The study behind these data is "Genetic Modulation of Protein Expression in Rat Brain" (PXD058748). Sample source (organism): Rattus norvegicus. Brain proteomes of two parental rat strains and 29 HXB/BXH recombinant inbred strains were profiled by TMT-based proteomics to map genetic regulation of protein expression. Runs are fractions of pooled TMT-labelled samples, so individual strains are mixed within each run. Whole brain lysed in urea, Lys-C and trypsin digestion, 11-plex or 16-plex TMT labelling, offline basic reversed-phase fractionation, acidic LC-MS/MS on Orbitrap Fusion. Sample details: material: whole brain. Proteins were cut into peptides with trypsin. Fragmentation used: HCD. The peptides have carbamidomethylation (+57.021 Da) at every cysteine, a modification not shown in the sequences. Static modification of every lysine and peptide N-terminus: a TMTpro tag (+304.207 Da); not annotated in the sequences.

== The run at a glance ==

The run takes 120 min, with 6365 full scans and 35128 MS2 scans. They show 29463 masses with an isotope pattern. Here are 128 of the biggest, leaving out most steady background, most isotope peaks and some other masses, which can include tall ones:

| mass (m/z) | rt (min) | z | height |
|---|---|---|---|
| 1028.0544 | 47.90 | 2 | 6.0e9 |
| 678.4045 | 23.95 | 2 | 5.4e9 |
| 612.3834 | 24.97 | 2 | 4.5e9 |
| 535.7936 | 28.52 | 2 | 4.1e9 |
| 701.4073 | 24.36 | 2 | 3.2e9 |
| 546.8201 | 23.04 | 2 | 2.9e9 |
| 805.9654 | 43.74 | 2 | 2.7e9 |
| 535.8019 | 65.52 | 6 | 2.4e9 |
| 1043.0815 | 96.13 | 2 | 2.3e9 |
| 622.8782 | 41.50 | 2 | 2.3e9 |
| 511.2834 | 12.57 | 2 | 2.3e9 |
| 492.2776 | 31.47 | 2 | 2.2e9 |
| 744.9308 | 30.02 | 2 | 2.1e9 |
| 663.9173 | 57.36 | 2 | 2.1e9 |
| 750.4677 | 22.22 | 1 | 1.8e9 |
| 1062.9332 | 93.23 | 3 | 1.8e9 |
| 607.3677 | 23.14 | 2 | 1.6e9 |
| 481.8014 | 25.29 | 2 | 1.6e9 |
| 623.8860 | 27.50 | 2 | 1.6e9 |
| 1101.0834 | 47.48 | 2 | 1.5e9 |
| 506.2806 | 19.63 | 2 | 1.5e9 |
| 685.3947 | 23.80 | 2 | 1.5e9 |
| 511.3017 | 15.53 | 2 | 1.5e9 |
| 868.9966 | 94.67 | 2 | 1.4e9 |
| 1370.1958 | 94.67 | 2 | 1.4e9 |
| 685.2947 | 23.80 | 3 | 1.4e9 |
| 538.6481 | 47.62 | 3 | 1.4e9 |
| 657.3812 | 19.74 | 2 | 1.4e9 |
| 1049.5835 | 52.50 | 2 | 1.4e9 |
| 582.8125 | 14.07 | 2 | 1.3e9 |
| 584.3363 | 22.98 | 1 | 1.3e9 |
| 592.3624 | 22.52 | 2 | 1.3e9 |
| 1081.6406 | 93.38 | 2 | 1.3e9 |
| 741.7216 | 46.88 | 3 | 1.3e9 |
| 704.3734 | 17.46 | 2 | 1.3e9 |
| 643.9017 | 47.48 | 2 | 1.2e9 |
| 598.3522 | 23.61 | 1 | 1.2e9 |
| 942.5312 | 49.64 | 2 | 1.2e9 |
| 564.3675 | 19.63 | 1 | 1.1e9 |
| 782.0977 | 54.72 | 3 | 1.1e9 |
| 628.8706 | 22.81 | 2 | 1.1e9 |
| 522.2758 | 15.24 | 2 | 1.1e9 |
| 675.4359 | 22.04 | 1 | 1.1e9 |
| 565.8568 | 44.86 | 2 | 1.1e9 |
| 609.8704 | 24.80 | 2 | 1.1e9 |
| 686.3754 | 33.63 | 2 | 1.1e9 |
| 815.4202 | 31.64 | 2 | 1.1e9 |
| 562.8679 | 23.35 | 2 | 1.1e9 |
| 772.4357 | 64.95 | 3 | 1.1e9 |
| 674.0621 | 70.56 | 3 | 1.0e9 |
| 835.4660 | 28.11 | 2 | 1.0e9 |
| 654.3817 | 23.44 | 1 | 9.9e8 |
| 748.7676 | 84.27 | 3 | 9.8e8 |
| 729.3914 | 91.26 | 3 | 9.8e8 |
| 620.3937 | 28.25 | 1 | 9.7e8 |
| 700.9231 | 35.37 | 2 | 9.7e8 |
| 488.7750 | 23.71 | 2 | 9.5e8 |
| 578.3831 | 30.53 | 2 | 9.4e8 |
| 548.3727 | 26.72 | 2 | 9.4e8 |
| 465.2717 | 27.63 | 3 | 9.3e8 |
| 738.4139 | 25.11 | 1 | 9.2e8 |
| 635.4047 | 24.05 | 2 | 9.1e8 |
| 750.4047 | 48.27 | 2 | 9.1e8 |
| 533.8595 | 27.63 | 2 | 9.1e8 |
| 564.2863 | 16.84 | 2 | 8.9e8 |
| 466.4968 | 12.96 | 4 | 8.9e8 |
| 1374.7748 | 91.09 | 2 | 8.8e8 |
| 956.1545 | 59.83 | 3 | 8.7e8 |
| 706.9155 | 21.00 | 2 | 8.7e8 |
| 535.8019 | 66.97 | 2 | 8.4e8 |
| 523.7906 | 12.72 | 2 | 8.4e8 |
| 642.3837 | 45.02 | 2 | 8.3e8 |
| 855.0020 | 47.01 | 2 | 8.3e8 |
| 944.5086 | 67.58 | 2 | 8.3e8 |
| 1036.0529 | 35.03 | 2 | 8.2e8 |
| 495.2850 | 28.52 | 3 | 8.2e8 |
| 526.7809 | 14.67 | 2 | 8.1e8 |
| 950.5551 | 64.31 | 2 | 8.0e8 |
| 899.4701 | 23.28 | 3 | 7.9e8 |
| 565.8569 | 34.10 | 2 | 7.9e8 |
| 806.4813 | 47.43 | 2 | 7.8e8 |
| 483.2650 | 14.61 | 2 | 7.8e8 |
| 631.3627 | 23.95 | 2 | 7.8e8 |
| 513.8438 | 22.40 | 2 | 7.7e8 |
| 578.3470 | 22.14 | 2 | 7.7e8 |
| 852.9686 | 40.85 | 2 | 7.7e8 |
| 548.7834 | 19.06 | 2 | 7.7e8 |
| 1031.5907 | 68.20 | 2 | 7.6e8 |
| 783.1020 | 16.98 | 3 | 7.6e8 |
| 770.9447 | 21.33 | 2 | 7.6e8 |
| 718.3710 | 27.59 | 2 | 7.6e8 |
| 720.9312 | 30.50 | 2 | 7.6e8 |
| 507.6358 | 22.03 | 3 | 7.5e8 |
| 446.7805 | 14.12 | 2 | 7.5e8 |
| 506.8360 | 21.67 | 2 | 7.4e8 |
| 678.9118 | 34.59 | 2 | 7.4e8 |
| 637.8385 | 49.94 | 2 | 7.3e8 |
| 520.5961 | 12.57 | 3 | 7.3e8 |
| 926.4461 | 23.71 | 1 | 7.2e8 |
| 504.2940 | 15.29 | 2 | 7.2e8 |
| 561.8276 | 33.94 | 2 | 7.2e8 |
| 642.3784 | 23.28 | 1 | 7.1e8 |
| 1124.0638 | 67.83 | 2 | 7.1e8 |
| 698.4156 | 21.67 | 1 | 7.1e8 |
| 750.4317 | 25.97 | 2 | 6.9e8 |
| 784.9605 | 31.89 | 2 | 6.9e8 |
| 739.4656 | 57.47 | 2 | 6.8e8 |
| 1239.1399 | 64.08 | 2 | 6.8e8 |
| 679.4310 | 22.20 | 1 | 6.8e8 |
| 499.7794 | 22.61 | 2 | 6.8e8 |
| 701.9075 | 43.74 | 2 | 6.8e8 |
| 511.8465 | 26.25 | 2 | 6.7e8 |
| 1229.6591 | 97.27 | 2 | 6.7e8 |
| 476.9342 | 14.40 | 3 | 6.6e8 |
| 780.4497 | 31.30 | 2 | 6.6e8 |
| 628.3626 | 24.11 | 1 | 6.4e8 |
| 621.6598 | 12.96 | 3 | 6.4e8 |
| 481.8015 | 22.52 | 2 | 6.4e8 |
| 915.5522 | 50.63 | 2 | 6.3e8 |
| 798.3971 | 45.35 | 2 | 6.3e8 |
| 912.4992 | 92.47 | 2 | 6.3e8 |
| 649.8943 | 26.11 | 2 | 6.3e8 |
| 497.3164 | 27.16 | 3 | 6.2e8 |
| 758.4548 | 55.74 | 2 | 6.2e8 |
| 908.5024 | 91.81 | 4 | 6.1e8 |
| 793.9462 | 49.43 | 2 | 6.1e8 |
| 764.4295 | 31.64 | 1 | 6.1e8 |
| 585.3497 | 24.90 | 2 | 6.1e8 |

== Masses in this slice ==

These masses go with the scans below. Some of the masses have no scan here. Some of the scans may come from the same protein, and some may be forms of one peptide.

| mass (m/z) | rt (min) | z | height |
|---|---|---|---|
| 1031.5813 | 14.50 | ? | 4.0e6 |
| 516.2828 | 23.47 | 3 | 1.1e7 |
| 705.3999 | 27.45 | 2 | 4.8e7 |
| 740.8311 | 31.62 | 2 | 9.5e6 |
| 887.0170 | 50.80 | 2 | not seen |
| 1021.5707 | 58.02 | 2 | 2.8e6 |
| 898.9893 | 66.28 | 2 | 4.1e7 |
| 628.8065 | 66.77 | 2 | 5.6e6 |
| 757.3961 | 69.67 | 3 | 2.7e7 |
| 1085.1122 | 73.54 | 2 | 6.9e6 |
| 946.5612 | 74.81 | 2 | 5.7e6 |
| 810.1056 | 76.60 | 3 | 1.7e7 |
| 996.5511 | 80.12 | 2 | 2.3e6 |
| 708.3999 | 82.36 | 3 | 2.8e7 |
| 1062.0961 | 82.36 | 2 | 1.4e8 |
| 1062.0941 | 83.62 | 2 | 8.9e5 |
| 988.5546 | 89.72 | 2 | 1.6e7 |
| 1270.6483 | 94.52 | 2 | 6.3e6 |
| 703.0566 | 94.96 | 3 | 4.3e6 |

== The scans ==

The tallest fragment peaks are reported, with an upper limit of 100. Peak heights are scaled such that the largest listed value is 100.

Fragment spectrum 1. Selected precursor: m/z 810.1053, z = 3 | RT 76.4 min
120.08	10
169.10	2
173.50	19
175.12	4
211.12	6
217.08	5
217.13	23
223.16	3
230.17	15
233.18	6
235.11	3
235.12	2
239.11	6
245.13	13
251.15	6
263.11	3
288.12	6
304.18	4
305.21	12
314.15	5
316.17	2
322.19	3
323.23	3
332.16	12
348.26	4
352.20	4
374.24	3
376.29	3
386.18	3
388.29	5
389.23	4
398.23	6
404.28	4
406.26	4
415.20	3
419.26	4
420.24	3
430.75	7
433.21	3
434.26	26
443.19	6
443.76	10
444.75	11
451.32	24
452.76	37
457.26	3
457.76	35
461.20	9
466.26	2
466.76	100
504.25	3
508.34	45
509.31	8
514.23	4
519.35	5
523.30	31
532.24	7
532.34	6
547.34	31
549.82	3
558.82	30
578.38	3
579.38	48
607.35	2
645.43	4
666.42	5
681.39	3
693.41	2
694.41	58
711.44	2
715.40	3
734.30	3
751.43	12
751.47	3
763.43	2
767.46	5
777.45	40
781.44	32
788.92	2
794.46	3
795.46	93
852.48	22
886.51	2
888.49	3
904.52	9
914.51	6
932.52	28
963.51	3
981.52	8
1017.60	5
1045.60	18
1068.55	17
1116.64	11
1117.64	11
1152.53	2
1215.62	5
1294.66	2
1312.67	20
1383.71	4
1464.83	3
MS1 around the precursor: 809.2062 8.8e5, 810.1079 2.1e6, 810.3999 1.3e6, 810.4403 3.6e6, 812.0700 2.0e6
What each peak is: 451.32 [y1], 508.34 [y2], 579.38 [y3], 781.44 [y5], 852.48 [y6], 981.52 [y7], 1068.55 [y8], 1215.62 [y9], 1312.67 [y10], 1383.71 [y11], 434.26 [b1], 547.34 [b2], 694.41 [b3], 795.46 [b4], 932.52 [b5], 466.76 [b5++], 1045.60 [b6], 523.30 [b6++], 1116.64 [b7], 558.82 [b7++], 607.35 [b8++], 788.92 [b11++], 763.43 [y5-H2O], 963.51 [y7-H2O], 1294.66 [y10-H2O], 777.45 [b4-H2O], 914.51 [b5-H2O], 457.76 [b5-H2O++], 549.82 [b7-H2O++], 715.40 [b10-H2O++], 406.26 [a1], 519.35 [a2], 666.42 [a3], 767.46 [a4], 904.52 [a5], 1017.60 [a6], 169.10 [int. AP], 211.12 [int. TH-CO], 217.08 [int. SE], 217.13 [int. PF-CO], 223.16 [int. HL-CO], 235.11 [int. FS], 239.11 [int. TH], 245.13 [int. PF], 251.15 [int. HL], 288.12 [int. SEA], 314.15 [int. PFS-H2O], 316.17 [int. APF], 322.19 [int. HLA], 332.16 [int. PFS], 352.20 [int. THL], 386.18 [int. FTH], 461.20 [int. PFSE], 532.24 [int. PFSEA], 120.08 [Imm-F], 305.21 [cleaved tag], 1117.64 [b7 isotope]
Peptide: EIFTHLAPFSEASDAGK
Match confidence: 98%
Protein: DENN domain containing 10 (Dennd10, A0ABK0LUV8)

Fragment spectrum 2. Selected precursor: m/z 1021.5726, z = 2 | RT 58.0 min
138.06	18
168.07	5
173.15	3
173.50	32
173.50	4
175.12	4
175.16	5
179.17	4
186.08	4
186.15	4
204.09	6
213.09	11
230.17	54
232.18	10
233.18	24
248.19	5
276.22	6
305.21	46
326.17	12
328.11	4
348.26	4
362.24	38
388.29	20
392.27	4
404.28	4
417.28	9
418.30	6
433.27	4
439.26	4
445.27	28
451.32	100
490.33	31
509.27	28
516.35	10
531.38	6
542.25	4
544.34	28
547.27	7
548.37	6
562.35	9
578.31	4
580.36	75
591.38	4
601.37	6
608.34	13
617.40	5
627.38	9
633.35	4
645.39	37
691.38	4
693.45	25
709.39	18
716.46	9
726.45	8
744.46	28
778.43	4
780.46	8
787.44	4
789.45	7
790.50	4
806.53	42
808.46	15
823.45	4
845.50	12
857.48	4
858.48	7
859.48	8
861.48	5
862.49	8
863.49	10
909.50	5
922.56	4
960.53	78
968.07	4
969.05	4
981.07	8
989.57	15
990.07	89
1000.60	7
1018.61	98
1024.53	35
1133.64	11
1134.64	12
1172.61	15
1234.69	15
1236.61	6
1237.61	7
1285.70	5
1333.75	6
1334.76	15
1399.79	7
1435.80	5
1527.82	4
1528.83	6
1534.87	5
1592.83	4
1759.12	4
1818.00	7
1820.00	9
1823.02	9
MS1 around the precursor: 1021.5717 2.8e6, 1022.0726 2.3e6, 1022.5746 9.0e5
What each peak is: 451.32 [y1], 580.36 [y2], 693.45 [y3], 806.53 [y4], 1018.61 [y6], 1133.64 [y7], 1234.69 [y8], 1333.75 [y9], 362.24 [b1], 509.27 [b2], 608.34 [b3], 709.39 [b4], 808.46 [b5], 909.50 [b6], 1024.53 [b7], 1236.61 [b9], 562.35 [y2-H2O], 1000.60 [y6-H2O], 445.27 [b2-CH4SO], 544.34 [b3-CH4SO], 645.39 [b4-CH4SO], 691.38 [b4-H2O], 744.46 [b5-CH4SO], 845.50 [b6-CH4SO], 960.53 [b7-CH4SO], 1172.61 [b9-CH4SO], 1285.70 [b10-CH4SO], 1527.82 [b12-CH4SO], 780.46 [a5], 989.57 [parent-CH4SO++], 326.17 [int. PDL], 328.11 [int. DPD], 439.26 [int. PDLI], 305.21 [cleaved tag], 1134.64 [y7 isotope], 1237.61 [b9 isotope], 1528.83 [b12-CH4SO isotope]
Peptide: GM[Oxidation]VTVTDPDLIEK
Match confidence: 99%
Protein: Ubiquitin-like modifier activating enzyme 6 (Uba6, A0ABK0LTY5)

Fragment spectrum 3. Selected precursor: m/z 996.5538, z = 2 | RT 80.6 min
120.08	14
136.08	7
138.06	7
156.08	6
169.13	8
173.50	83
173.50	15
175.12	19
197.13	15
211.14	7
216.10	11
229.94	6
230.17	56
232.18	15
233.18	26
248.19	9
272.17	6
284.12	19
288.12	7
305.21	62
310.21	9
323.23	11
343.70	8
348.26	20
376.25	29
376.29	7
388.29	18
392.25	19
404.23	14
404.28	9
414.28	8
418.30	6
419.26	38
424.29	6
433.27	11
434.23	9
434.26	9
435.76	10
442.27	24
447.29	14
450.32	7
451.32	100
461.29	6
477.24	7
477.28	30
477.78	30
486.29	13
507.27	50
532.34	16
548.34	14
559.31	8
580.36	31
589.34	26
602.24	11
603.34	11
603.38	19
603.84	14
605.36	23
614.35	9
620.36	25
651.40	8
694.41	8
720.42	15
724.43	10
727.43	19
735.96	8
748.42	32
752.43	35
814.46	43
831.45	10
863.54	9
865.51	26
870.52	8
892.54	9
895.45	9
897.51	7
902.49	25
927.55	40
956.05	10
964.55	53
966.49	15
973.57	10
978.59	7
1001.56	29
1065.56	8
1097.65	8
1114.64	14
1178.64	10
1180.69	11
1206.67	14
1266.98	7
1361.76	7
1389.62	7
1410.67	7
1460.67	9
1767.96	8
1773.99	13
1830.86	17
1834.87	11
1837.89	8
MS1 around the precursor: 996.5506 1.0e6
What each peak is: 451.32 [y1], 580.36 [y2], 727.43 [y3], 814.46 [y4], 927.55 [y5], 1097.65 [y7], 392.25 [b1], 507.27 [b2], 620.36 [b3], 748.42 [b4], 895.45 [b5], 966.49 [b6], 1065.56 [b7], 1178.64 [b8], 1180.69 [y8-CH4SO], 831.45 [b5-CH4SO], 902.49 [b6-CH4SO], 1001.56 [b7-CH4SO], 1114.64 [b8-CH4SO], 720.42 [a4], 964.55 [parent-CH4SO++], 477.24 [int. LSFE], 120.08 [Imm-F], 305.21 [cleaved tag]
Peptide: SDLQM[Oxidation]AVLSFEK
Match confidence: 99%
Protein: Ubiquitin-like modifier activating enzyme 6 (Uba6, A0ABK0LTY5)

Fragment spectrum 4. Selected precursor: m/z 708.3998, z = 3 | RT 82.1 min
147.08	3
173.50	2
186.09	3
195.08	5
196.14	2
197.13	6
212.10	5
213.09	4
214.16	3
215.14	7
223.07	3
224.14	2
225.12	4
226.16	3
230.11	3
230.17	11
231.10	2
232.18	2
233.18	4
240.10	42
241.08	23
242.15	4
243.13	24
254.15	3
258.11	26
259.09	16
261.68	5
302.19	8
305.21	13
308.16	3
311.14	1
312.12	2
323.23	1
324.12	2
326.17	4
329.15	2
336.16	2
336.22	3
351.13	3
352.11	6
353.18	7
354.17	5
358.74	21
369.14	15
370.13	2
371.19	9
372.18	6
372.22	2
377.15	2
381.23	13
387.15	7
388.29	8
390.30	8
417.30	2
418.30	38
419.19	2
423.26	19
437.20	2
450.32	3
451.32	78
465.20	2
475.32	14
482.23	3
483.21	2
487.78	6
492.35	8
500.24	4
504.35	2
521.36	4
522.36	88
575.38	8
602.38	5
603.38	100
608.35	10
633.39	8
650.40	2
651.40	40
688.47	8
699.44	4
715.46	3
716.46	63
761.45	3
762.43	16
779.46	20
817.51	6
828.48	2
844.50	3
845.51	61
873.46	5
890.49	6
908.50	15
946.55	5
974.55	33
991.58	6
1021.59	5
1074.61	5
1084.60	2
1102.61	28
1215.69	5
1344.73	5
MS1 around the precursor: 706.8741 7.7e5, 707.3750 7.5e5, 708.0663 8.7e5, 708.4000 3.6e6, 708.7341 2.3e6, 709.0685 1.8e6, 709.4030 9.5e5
What each peak is: 451.32 [y1], 226.16 [y1++], 522.36 [y2], 261.68 [y2++], 651.40 [y3], 779.46 [y4], 908.50 [y5], 1021.59 [y6], 418.30 [b1], 475.32 [b2], 603.38 [b3], 716.46 [b4], 845.51 [b5], 974.55 [b6], 1102.61 [b7], 1215.69 [b8], 1344.73 [b9], 504.35 [y2-H2O], 633.39 [y3-H2O], 761.45 [y4-H2O], 762.43 [y4-NH3], 381.23 [y4-H2O++], 890.49 [y5-H2O], 699.44 [b4-NH3], 828.48 [b5-NH3], 1084.60 [b7-H2O], 390.30 [a1], 575.38 [a3], 688.47 [a4], 817.51 [a5], 946.55 [a6], 1074.61 [a7], 186.09 [int. GQ], 214.16 [int. QL-CO], 215.14 [int. LE-CO], 225.12 [int. LE-H2O], 230.11 [int. EQ-CO], 231.10 [int. EE-CO], 240.10 [int. EQ-H2O], 241.08 [int. EE-H2O], 242.15 [int. QL], 243.13 [int. LE], 258.11 [int. EQ], 259.09 [int. EE], 311.14 [int. QEA-H2O], 329.15 [int. QEA], 353.18 [int. QLE-H2O], 354.17 [int. LEE-H2O], 369.14 [int. EEQ-H2O], 371.19 [int. QLE], 372.18 [int. LEE], 387.15 [int. EEQ], 500.24 [int. QLEE], 305.21 [cleaved tag]
Peptide: IGQLEEQLEQEAK
Match confidence: 99%
Protein: Myosin-10 (Myh10, Q9JLT0)

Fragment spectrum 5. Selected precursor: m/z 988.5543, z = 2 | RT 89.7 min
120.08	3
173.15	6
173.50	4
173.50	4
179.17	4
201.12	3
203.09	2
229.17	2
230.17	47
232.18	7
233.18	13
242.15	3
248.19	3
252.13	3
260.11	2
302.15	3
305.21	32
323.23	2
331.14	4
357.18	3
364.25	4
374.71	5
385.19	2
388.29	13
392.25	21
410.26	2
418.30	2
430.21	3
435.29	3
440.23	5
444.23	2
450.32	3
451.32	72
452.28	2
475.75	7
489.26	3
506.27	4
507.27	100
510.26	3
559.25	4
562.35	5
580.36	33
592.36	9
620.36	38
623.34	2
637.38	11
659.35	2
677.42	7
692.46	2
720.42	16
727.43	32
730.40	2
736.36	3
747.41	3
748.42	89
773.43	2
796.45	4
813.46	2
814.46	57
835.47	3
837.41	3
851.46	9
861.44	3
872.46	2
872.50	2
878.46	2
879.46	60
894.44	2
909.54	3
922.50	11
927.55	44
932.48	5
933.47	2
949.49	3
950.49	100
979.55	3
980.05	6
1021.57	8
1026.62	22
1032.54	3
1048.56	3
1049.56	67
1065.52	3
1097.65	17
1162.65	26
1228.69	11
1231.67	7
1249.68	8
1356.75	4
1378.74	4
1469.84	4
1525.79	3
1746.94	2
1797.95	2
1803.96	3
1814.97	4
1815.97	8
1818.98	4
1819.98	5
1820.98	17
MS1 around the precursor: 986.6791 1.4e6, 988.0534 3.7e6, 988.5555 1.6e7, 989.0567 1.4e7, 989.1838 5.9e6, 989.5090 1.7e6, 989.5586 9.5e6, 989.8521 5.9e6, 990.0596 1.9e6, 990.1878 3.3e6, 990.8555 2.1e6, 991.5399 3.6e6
Relative to scan 3, this peptide measures about 16.00 Da lighter. The peaks in common include that scan's b3, b4, y1, y2, y3, y4, y5 and y7. Shifted by that mass: that scan's b5 to 879.46, b6 to 950.49, b7 to 1049.56, b8 to 1162.65.
What each peak is: 451.32 [y1], 580.36 [y2], 727.43 [y3], 814.46 [y4], 927.55 [y5], 1026.62 [y6], 1097.65 [y7], 1228.69 [y8], 1356.75 [y9], 1469.84 [y10], 392.25 [b1], 507.27 [b2], 620.36 [b3], 748.42 [b4], 879.46 [b5], 950.49 [b6], 1049.56 [b7], 1162.65 [b8], 1249.68 [b9], 1525.79 [b11], 562.35 [y2-H2O], 796.45 [y4-H2O], 909.54 [y5-H2O], 489.26 [b2-H2O], 730.40 [b4-H2O], 861.44 [b5-H2O], 932.48 [b6-H2O], 933.47 [b6-NH3], 1032.54 [b7-NH3], 1231.67 [b9-H2O], 1378.74 [b10-H2O], 364.25 [a1], 592.36 [a3], 720.42 [a4], 851.46 [a5], 922.50 [a6], 1021.57 [a7], 979.55 [parent-H2O++], 980.05 [parent-NH3++], 201.12 [int. LS], 203.09 [int. MA], 242.15 [int. LQ], 260.11 [int. QM], 302.15 [int. MAV], 331.14 [int. QMA], 357.18 [int. DLQ], 430.21 [int. QMAV], 444.23 [int. LQMA], 120.08 [Imm-F], 305.21 [cleaved tag]
Peptide: SDLQMAVLSFEK
Match confidence: 99%
Protein: Ubiquitin-like modifier activating enzyme 6 (Uba6, A0ABK0LTY5)

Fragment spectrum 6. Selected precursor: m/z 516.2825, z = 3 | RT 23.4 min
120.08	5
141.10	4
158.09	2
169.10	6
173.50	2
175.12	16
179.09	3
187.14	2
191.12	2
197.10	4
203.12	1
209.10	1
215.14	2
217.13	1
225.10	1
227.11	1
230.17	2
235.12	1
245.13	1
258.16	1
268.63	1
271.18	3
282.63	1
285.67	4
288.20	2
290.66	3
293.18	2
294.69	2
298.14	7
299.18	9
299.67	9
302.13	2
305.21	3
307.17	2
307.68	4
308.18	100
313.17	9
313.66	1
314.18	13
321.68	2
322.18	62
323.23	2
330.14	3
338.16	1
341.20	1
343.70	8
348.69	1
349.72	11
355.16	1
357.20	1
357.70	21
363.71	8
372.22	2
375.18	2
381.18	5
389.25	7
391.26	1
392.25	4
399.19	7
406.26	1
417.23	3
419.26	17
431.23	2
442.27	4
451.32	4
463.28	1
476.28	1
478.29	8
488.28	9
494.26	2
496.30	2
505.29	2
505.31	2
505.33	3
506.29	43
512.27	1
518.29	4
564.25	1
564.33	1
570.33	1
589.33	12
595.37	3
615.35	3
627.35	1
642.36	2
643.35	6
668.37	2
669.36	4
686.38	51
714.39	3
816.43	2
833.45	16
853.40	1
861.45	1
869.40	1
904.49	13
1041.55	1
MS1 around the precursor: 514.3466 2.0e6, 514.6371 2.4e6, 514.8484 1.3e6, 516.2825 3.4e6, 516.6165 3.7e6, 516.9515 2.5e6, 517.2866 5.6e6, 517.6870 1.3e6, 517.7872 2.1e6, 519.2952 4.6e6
What each peak is: 175.12 [y1], 288.20 [y2], 389.25 [y3], 518.29 [y4], 589.33 [y5], 686.38 [y6], 343.70 [y6++], 833.45 [y7], 417.23 [y7++], 904.49 [y8], 1041.55 [y9], 419.26 [b1], 506.29 [b2], 643.35 [b3], 322.18 [b3++], 714.39 [b4], 357.70 [b4++], 861.45 [b5], 431.23 [b5++], 158.09 [y1-NH3], 271.18 [y2-NH3], 372.22 [y3-NH3], 668.37 [y6-H2O], 669.36 [y6-NH3], 816.43 [y7-NH3], 512.27 [y9-H2O++], 488.28 [b2-H2O], 313.17 [b3-H2O++], 313.66 [b3-NH3++], 348.69 [b4-H2O++], 391.26 [a1], 478.29 [a2], 615.35 [a3], 141.10 [int. PA-CO], 169.10 [int. PA], 187.14 [int. TI-CO], 197.10 [int. SH-CO], 209.10 [int. HA], 215.14 [int. TI], 217.13 [int. FP-CO], 225.10 [int. SH], 245.13 [int. FP], 298.14 [int. PAE], 302.13 [int. AET], 399.19 [int. PAET], 120.08 [Imm-F], 305.21 [cleaved tag]
Peptide: NSHAFPAETIR
Match confidence: 99%
Protein: Leucine zipper protein 1 (Luzp1, Q9ESV1)

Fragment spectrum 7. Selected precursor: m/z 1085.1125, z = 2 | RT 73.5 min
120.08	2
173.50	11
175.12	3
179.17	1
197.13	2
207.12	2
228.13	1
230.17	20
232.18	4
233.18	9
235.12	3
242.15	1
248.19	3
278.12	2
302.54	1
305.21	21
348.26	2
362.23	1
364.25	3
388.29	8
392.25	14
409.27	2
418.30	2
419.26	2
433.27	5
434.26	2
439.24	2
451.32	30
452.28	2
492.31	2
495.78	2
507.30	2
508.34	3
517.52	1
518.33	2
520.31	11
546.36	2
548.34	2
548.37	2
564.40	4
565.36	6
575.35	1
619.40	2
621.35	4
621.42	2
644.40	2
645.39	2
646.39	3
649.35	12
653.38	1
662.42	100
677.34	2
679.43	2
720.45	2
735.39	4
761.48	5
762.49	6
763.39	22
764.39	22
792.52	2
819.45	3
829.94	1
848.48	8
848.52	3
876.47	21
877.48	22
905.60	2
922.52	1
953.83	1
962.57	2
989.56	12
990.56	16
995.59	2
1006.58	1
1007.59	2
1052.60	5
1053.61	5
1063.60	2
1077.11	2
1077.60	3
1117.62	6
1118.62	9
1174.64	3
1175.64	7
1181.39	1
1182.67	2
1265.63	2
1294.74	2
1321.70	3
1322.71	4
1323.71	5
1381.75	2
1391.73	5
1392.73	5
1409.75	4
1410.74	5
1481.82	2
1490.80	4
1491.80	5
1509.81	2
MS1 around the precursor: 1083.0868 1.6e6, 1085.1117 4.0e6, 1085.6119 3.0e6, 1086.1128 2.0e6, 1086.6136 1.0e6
What each peak is: 451.32 [y1], 565.36 [y2], 662.42 [y3], 761.48 [y4], 848.52 [y5], 995.59 [y6], 1052.60 [y7], 392.25 [b1], 520.31 [b2], 649.35 [b3], 763.39 [b4], 876.47 [b5], 989.56 [b6], 1117.62 [b7], 1174.64 [b8], 1321.70 [b9], 548.34 [y2-NH3], 644.40 [y3-H2O], 645.39 [y3-NH3], 364.25 [a1], 492.31 [a2], 621.35 [a3], 735.39 [a4], 848.48 [a5], 197.13 [int. VP], 228.13 [int. NI], 242.15 [int. LQ], 120.08 [Imm-F], 305.21 [cleaved tag], 877.48 [b5 isotope], 1053.61 [y7 isotope], 1322.71 [b9 isotope], 1323.71 [b9 2nd isotope]
Peptide: SQENILQGFSVPNK
Match confidence: 99%
Protein: Leucine zipper protein 1 (Luzp1, Q9ESV1)

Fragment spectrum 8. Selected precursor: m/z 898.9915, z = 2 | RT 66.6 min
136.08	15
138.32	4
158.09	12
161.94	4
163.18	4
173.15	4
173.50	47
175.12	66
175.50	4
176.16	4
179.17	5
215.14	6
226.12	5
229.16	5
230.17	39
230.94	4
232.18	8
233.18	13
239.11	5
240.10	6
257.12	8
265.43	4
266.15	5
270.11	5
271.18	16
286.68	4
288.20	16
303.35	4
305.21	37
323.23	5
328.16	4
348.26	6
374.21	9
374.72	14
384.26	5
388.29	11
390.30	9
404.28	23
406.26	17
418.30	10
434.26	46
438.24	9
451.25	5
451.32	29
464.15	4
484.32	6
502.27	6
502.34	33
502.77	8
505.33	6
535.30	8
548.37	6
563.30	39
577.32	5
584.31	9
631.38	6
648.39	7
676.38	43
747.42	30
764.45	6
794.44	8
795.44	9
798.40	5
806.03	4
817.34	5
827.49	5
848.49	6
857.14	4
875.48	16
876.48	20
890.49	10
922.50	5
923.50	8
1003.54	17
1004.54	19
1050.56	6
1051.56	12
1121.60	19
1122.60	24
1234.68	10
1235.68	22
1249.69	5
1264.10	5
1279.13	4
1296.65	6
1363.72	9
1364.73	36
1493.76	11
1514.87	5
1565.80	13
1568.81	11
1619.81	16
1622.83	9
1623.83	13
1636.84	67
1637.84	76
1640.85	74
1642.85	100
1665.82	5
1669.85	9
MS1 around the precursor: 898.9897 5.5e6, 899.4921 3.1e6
What each peak is: 175.12 [y1], 288.20 [y2], 502.34 [y4], 631.38 [y5], 794.44 [y6], 922.50 [y7], 1050.56 [y8], 1121.60 [y9], 1234.68 [y10], 1363.72 [y11], 434.26 [b1], 563.30 [b2], 676.38 [b3], 747.42 [b4], 875.48 [b5], 1003.54 [b6], 158.09 [y1-NH3], 271.18 [y2-NH3], 384.26 [y3-NH3], 484.32 [y4-H2O], 406.26 [a1], 535.30 [a2], 648.39 [a3], 328.16 [int. AQQ], 136.08 [Imm-Y], 305.21 [cleaved tag], 1004.54 [b6 isotope], 1122.60 [y9 isotope]
Peptide: EELAQQYETILR
Match confidence: 99%
Protein: Synaptic vesicle glycoprotein 2A (Sv2a, Q02563)

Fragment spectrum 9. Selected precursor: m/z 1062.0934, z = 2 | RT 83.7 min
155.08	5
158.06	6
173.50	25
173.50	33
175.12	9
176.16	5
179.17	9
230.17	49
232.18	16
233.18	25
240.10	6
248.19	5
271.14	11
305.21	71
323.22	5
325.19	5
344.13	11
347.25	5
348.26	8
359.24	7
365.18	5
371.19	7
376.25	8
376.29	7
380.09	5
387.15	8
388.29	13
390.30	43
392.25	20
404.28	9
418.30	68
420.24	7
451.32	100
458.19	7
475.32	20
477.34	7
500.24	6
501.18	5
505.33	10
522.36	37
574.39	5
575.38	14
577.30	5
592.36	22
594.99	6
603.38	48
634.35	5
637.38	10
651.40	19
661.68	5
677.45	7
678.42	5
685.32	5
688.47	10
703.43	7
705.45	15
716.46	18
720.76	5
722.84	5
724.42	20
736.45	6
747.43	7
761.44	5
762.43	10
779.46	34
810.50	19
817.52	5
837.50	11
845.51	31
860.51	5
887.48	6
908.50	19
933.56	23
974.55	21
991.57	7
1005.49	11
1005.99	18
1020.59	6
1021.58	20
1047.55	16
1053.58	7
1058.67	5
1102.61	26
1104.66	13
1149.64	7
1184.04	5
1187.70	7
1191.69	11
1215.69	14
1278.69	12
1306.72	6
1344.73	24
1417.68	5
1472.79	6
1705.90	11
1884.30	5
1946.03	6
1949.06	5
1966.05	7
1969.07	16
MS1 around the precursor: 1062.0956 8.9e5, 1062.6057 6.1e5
The same neutral mass as scan 4, in a different charge state, but 2 min later. Recurring here: that scan's b8, b9, y1, y2, y3, y4, y5 and y6.
What each peak is: 451.32 [y1], 522.36 [y2], 651.40 [y3], 779.46 [y4], 908.50 [y5], 1021.58 [y6], 1149.64 [y7], 1278.69 [y8], 1705.90 [y12], 418.30 [b1], 475.32 [b2], 603.38 [b3], 716.46 [b4], 845.51 [b5], 974.55 [b6], 1102.61 [b7], 1215.69 [b8], 1344.73 [b9], 1472.79 [b10], 505.33 [y2-NH3], 761.44 [y4-H2O], 762.43 [y4-NH3], 390.30 [a1], 575.38 [a3], 688.47 [a4], 1187.70 [a8], 1053.58 [parent-NH3++], 371.19 [int. QLE], 387.15 [int. EEQ], 458.19 [int. EQEA], 500.24 [int. QLEE], 305.21 [cleaved tag]
Peptide: IGQLEEQLEQEAK
Match confidence: 99%
Protein: Myosin-10 (Myh10, Q9JLT0)

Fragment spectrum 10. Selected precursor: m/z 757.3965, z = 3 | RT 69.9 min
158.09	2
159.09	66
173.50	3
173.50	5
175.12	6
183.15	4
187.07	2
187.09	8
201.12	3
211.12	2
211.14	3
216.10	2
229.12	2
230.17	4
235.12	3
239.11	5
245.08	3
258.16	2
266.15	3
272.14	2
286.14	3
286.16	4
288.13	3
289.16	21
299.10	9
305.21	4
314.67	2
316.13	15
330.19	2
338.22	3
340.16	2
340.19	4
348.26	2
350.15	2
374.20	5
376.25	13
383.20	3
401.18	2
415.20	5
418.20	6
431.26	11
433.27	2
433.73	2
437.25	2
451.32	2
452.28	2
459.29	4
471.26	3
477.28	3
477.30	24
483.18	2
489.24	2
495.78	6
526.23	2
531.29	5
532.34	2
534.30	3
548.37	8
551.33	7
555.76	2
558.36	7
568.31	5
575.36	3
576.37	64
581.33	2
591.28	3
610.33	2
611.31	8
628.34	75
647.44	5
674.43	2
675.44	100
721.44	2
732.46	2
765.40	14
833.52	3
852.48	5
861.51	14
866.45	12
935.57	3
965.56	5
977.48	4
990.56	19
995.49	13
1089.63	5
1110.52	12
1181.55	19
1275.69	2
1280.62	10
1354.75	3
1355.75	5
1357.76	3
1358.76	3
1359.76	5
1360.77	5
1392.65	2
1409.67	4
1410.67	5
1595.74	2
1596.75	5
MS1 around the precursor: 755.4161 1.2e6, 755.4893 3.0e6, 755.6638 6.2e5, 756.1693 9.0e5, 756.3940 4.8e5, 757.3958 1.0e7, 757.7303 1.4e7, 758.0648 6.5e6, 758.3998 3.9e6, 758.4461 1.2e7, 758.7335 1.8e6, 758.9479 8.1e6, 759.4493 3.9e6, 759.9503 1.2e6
What each peak is: 175.12 [y1], 289.16 [y3], 418.20 [y4], 531.29 [y5], 266.15 [y5++], 628.34 [y6], 314.67 [y6++], 765.40 [y7], 383.20 [y7++], 866.45 [y8], 433.73 [y8++], 995.49 [y9], 1110.52 [y10], 555.76 [y10++], 1181.55 [y11], 591.28 [y11++], 1280.62 [y12], 1409.67 [y13], 1595.74 [y14], 376.25 [b1], 477.30 [b2], 576.37 [b3], 675.44 [b4], 861.51 [b5], 990.56 [b6], 1089.63 [b7], 1275.69 [b9], 158.09 [y1-NH3], 272.14 [y3-NH3], 401.18 [y4-NH3], 610.33 [y6-H2O], 611.31 [y6-NH3], 374.20 [y7-H2O++], 977.48 [y9-H2O], 489.24 [y9-H2O++], 459.29 [b2-H2O], 558.36 [b3-H2O], 348.26 [a1], 548.37 [a3], 647.44 [a4], 833.52 [a5], 183.15 [int. PL-CO], 187.07 [int. AD], 201.12 [int. TV], 211.12 [int. TH-CO], 211.14 [int. PL], 229.12 [int. EV], 235.12 [int. HP], 239.11 [int. TH], 245.08 [int. DE], 258.16 [int. VW-CO], 286.14 [int. VAD], 286.16 [int. VW], 288.13 [int. WE-CO], 316.13 [int. WE], 340.19 [int. PLE], 415.20 [int. VWE], 483.18 [int. DETH], 159.09 [Imm-W], 305.21 [cleaved tag], 1410.67 [y13 isotope], 1596.75 [y14 isotope]
Peptide: ATVVWEVADETHPLEGGR
Match confidence: 99%
Protein: Neural cell adhesion molecule L1-like protein (Chl1, M0RC17)

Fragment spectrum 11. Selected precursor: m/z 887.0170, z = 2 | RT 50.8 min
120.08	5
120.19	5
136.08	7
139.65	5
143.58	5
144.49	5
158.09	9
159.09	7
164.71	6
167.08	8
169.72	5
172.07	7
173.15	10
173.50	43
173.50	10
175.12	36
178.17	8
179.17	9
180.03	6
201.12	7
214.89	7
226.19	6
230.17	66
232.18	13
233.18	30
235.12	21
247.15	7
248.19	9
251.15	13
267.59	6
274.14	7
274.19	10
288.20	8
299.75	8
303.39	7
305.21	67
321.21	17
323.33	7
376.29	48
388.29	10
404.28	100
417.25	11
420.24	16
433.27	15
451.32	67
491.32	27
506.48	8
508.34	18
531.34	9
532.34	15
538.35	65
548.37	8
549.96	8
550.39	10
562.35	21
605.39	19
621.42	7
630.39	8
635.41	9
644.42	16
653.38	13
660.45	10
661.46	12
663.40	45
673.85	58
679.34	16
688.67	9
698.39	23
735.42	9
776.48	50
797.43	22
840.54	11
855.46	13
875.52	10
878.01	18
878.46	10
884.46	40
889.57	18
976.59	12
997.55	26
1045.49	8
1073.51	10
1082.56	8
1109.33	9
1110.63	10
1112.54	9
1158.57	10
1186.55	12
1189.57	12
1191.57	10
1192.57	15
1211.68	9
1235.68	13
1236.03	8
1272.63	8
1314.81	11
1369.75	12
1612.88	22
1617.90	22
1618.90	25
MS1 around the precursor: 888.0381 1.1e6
What each peak is: 451.32 [y1], 538.35 [y2], 653.38 [y3], 797.43 [y5], 884.46 [y6], 997.55 [y7], 1110.63 [y8], 1211.68 [y9], 1369.75 [y11], 404.28 [b1], 491.32 [b2], 562.35 [b3], 663.40 [b4], 776.48 [b5], 889.57 [b6], 976.59 [b7], 1235.68 [b10], 376.29 [a1], 635.41 [a4], 878.01 [parent-H2O++], 305.21 [cleaved tag]
Peptide: VSATLLSGSDSK
Match confidence: 99%
Protein: Complement C4 (C4, P08649)

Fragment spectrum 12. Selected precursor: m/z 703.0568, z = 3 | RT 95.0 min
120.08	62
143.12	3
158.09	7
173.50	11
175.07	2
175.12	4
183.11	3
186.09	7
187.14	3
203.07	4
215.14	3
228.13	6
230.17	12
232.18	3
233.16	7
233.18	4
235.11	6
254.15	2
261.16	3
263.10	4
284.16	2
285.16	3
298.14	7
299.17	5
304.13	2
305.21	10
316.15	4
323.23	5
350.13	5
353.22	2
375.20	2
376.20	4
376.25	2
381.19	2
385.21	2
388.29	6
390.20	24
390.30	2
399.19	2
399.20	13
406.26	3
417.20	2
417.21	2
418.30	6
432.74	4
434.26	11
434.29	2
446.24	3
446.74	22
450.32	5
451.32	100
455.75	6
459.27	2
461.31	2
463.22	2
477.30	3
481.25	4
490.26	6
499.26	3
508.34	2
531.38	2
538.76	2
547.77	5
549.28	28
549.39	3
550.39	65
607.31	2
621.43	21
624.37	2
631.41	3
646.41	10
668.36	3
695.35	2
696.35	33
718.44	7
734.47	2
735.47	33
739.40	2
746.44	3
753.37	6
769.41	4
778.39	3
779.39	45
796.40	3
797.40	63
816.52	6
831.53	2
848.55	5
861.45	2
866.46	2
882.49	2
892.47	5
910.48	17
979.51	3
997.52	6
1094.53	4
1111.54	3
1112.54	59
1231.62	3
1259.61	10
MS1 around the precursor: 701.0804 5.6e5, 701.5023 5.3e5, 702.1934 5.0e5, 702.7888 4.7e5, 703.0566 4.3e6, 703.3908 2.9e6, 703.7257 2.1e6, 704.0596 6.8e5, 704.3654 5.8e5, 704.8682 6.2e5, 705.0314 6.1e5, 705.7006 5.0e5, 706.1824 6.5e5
What each peak is: 451.32 [y1], 550.39 [y2], 621.43 [y3], 735.47 [y4], 848.55 [y5], 434.26 [b1], 549.28 [b2], 696.35 [b3], 797.40 [b4], 910.48 [b5], 997.52 [b6], 1112.54 [b7], 1259.61 [b8], 434.29 [y1-NH3], 718.44 [y4-NH3], 831.53 [y5-NH3], 779.39 [b4-H2O], 892.47 [b5-H2O], 979.51 [b6-H2O], 1094.53 [b7-H2O], 406.26 [a1], 668.36 [a3], 769.41 [a4], 882.49 [a5], 1231.62 [a8], 158.09 [int. NA-CO], 175.07 [int. SD-CO], 186.09 [int. NA], 187.14 [int. TL-CO], 203.07 [int. SD], 215.14 [int. TL], 228.13 [int. IN], 233.16 [int. FI-CO], 235.11 [int. DF-CO], 261.16 [int. FI], 263.10 [int. DF], 285.16 [int. NAV], 298.14 [int. LSD-H2O], 299.17 [int. INA], 316.15 [int. LSD], 350.13 [int. SDF], 375.20 [int. FIN], 417.20 [int. TLSD], 446.24 [int. FINA], 463.22 [int. LSDF], 120.08 [Imm-F], 305.21 [cleaved tag]
Peptide: EDFTLSDFINAVK
Match confidence: 99%
Protein: Ubiquitin-like modifier activating enzyme 6 (Uba6, A0ABK0LTY5)

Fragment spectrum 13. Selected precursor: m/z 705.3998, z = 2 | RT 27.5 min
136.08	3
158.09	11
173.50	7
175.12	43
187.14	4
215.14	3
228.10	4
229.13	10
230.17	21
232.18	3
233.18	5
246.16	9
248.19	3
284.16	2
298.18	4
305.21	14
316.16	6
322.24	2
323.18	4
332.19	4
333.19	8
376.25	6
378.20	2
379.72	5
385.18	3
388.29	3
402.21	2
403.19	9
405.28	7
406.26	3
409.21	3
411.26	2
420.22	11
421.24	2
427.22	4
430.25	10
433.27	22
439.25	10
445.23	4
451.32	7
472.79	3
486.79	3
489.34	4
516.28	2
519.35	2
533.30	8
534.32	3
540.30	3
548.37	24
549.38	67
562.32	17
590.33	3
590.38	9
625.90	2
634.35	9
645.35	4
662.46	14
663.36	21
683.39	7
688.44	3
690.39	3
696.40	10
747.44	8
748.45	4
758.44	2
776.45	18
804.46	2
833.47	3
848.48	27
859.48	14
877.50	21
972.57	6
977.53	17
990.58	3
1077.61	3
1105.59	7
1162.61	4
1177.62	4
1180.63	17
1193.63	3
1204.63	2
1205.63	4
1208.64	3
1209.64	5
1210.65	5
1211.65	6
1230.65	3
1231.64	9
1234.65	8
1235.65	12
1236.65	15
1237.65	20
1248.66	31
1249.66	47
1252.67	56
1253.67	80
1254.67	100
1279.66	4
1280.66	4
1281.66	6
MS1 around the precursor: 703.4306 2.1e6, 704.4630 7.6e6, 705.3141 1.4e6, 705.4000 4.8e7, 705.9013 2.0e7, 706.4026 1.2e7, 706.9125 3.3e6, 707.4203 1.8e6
What each peak is: 175.12 [y1], 246.16 [y2], 333.19 [y3], 420.22 [y4], 533.30 [y5], 634.35 [y6], 747.44 [y7], 848.48 [y8], 977.53 [y9], 433.27 [b1], 562.32 [b2], 663.36 [b3], 776.45 [b4], 877.50 [b5], 990.58 [b6], 1077.61 [b7], 158.09 [y1-NH3], 229.13 [y2-NH3], 316.16 [y3-NH3], 402.21 [y4-H2O], 403.19 [y4-NH3], 516.28 [y5-NH3], 645.35 [b3-H2O], 758.44 [b4-H2O], 859.48 [b5-H2O], 972.57 [b6-H2O], 405.28 [a1], 534.32 [a2], 748.45 [a4], 696.40 [parent-H2O++], 445.23 [int. ETLT], 305.21 [cleaved tag]
Peptide: QETLTISSAR
Match confidence: 99%
Protein: Mast/stem cell growth factor receptor (Kit, Q63116)

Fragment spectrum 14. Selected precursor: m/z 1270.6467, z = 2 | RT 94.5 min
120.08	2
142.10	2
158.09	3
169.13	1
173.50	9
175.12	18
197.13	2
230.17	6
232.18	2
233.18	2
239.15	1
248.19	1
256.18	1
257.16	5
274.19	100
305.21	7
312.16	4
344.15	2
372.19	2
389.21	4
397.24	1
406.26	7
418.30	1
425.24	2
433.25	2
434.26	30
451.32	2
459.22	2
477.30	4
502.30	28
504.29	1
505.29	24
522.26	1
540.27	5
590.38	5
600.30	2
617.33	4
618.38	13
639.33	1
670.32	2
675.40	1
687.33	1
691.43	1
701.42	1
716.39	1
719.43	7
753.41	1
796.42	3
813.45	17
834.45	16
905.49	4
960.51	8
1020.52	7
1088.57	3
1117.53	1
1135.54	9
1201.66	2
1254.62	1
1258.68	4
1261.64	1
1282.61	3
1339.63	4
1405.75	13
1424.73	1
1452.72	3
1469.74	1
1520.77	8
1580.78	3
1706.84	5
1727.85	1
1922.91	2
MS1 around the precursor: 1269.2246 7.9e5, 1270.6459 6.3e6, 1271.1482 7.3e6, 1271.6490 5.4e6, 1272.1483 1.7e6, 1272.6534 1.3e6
What each peak is: 175.12 [y1], 274.19 [y2], 389.21 [y3], 502.30 [y4], 617.33 [y5], 716.39 [y6], 813.45 [y7], 960.51 [y8], 1088.57 [y9], 1201.66 [y10], 1258.68 [y11], 1405.75 [y12], 1520.77 [y13], 1706.84 [y15], 1922.91 [y17], 434.26 [b1], 505.29 [b2], 618.38 [b3], 719.43 [b4], 834.45 [b5], 905.49 [b6], 1020.52 [b7], 1135.54 [b8], 1282.61 [b9], 1339.63 [b10], 1452.72 [b11], 1580.78 [b12], 1727.85 [b13], 158.09 [y1-NH3], 256.18 [y2-H2O], 257.16 [y2-NH3], 372.19 [y3-NH3], 600.30 [y5-NH3], 796.42 [y7-NH3], 701.42 [b4-H2O], 1117.53 [b8-H2O], 406.26 [a1], 477.30 [a2], 590.38 [a3], 691.43 [a4], 1254.62 [a9], 1424.73 [a11], 1261.64 [parent-H2O++], 169.13 [int. PV-CO], 197.13 [int. PV], 312.16 [int. PVD], 344.15 [int. DLD], 425.24 [int. PVDL], 459.22 [int. FPVD], 540.27 [int. PVDLD], 639.33 [int. PVDLDV], 120.08 [Imm-F], 305.21 [cleaved tag]
Peptide: EALTDADDFGLQFPVDLDVR
Match confidence: 99%
Protein: Phospholipid scramblase 3 (Plscr3, Q6QBQ4)

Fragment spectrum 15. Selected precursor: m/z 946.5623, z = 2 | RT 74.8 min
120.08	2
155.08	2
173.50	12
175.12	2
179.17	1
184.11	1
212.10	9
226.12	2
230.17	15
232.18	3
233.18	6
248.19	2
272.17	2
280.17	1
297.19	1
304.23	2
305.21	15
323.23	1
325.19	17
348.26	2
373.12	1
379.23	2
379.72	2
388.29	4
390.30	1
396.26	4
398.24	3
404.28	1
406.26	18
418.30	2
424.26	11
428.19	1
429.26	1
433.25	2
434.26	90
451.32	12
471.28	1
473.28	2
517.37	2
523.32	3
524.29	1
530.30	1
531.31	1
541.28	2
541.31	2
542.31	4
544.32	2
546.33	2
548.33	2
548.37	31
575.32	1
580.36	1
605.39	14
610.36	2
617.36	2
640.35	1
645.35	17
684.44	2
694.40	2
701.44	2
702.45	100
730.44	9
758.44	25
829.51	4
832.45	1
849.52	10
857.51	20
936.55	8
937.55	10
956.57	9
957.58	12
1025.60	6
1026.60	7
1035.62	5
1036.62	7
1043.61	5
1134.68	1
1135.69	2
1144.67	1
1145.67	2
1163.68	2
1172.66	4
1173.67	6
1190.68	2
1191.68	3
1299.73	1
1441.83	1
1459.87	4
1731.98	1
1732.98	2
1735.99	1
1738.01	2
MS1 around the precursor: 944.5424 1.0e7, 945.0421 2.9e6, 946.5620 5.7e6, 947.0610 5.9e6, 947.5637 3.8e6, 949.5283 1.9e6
What each peak is: 451.32 [y1], 548.37 [y2], 605.39 [y3], 702.45 [y4], 849.52 [y5], 936.55 [y6], 1035.62 [y7], 1134.68 [y8], 434.26 [b1], 531.31 [b2], 645.35 [b3], 758.44 [b4], 857.51 [b5], 956.57 [b6], 1043.61 [b7], 1190.68 [b8], 684.44 [y4-H2O], 1441.83 [y11-NH3], 1025.60 [b7-H2O], 1172.66 [b8-H2O], 406.26 [a1], 617.36 [a3], 730.44 [a4], 829.51 [a5], 937.55 [parent-H2O++], 155.08 [int. PG], 184.11 [int. PN-CO], 212.10 [int. PN], 325.19 [int. PNL], 424.26 [int. PNLV], 523.32 [int. PNLVV], 610.36 [int. PNLVVS], 120.08 [Imm-F], 305.21 [cleaved tag], 1026.60 [b7-H2O isotope], 1135.69 [y8 isotope], 1191.68 [b8 isotope]
Peptide: EPNLVVSFPGPK
Match confidence: 99%
Protein: Autophagy related 2B (Atg2b, F1MAF8)

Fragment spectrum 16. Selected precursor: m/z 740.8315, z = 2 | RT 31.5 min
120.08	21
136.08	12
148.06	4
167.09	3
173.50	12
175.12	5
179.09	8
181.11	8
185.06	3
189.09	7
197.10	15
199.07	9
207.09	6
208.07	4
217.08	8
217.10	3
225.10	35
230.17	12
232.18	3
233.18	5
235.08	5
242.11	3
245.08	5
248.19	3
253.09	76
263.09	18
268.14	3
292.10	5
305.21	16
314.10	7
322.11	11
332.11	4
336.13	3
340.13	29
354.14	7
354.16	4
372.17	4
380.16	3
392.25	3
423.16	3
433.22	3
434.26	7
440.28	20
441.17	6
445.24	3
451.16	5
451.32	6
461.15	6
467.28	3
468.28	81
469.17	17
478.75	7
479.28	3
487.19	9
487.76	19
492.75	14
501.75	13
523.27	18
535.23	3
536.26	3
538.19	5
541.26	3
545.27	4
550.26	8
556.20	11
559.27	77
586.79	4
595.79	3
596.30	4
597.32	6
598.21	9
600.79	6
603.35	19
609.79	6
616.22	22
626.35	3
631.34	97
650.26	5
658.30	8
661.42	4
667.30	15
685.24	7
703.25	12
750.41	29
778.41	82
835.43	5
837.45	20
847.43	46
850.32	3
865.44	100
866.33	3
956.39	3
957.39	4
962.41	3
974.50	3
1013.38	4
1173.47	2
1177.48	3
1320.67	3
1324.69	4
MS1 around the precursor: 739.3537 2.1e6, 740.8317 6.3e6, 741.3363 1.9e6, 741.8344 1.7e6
What each peak is: 148.06 [y1], 263.09 [y2], 616.22 [y5], 703.25 [y6], 850.32 [y7], 1013.38 [y8], 468.28 [b1], 631.34 [b2], 778.41 [b3], 865.44 [b4], 501.75 [b5++], 559.27 [b6++], 609.79 [b7++], 667.30 [b8++], 245.08 [y2-H2O], 461.15 [y4-H2O], 598.21 [y5-H2O], 685.24 [y6-H2O], 847.43 [b4-H2O], 492.75 [b5-H2O++], 550.26 [b6-H2O++], 600.79 [b7-H2O++], 658.30 [b8-H2O++], 440.28 [a1], 603.35 [a2], 750.41 [a3], 837.45 [a4], 189.09 [int. DT-CO], 197.10 [int. SH-CO], 199.07 [int. DT-H2O], 207.09 [int. SH-H2O], 217.08 [int. DT], 225.10 [int. SH], 253.09 [int. HD], 314.10 [int. DTD-H2O], 322.11 [int. SHD-H2O], 332.11 [int. DTD], 336.13 [int. HDT-H2O], 340.13 [int. SHD], 354.14 [int. HDT], 354.16 [int. FSH-H2O], 372.17 [int. FSH], 441.17 [int. SHDT], 469.17 [int. HDTD], 487.19 [int. FSHD], 535.23 [int. YFSH], 120.08 [Imm-F], 136.08 [Imm-Y], 305.21 [cleaved tag]
Peptide: YYFSHDTDE
Match confidence: 99%
Protein: Ubiquitin-like modifier activating enzyme 6 (Uba6, A0ABK0LTY5)

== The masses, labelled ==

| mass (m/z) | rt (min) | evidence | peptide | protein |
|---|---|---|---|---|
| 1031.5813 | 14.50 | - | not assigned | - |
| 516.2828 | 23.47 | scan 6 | NSHAFPAETIR | Luzp1 |
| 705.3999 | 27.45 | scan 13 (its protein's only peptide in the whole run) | QETLTISSAR | Kit (rests on one peptide) |
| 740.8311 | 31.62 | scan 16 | YYFSHDTDE | Uba6 |
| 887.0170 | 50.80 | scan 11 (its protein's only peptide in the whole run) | VSATLLSGSDSK | C4 (rests on one peptide) |
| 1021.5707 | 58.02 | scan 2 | GM[Oxidation]VTVTDPDLIEK | Uba6 |
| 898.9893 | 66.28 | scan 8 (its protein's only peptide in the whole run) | EELAQQYETILR | Sv2a (rests on one peptide) |
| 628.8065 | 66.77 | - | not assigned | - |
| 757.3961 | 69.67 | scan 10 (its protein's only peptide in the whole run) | ATVVWEVADETHPLEGGR | Chl1 (rests on one peptide) |
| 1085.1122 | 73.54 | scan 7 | SQENILQGFSVPNK | Luzp1 |
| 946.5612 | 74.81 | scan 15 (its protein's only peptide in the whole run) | EPNLVVSFPGPK | Atg2b (rests on one peptide) |
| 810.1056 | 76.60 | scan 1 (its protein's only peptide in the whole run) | EIFTHLAPFSEASDAGK | Dennd10 (rests on one peptide) |
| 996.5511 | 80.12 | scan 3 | SDLQM[Oxidation]AVLSFEK | Uba6 |
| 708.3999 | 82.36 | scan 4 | IGQLEEQLEQEAK | Myh10 |
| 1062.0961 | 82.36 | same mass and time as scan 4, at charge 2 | IGQLEEQLEQEAK | Myh10 |
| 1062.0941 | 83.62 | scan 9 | IGQLEEQLEQEAK | Myh10 |
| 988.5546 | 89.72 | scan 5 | SDLQMAVLSFEK | Uba6 |
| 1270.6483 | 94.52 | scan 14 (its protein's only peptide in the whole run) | EALTDADDFGLQFPVDLDVR | Plscr3 (rests on one peptide) |
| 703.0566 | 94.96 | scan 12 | EDFTLSDFINAVK | Uba6 |

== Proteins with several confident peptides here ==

- Scans 2, 3, 5, 12 and 16: 4 peptides of Ubiquitin-like modifier activating enzyme 6 (Uba6, A0ABK0LTY5). These scans cover residues 755-767, 1104-1115, 1228-1240 and 1309-1317 of its 1317 residues.
- Scans 6 and 7: 2 peptides of Leucine zipper protein 1 (Luzp1, Q9ESV1). These scans cover residues 612-625 and 891-901 of its 1051 residues.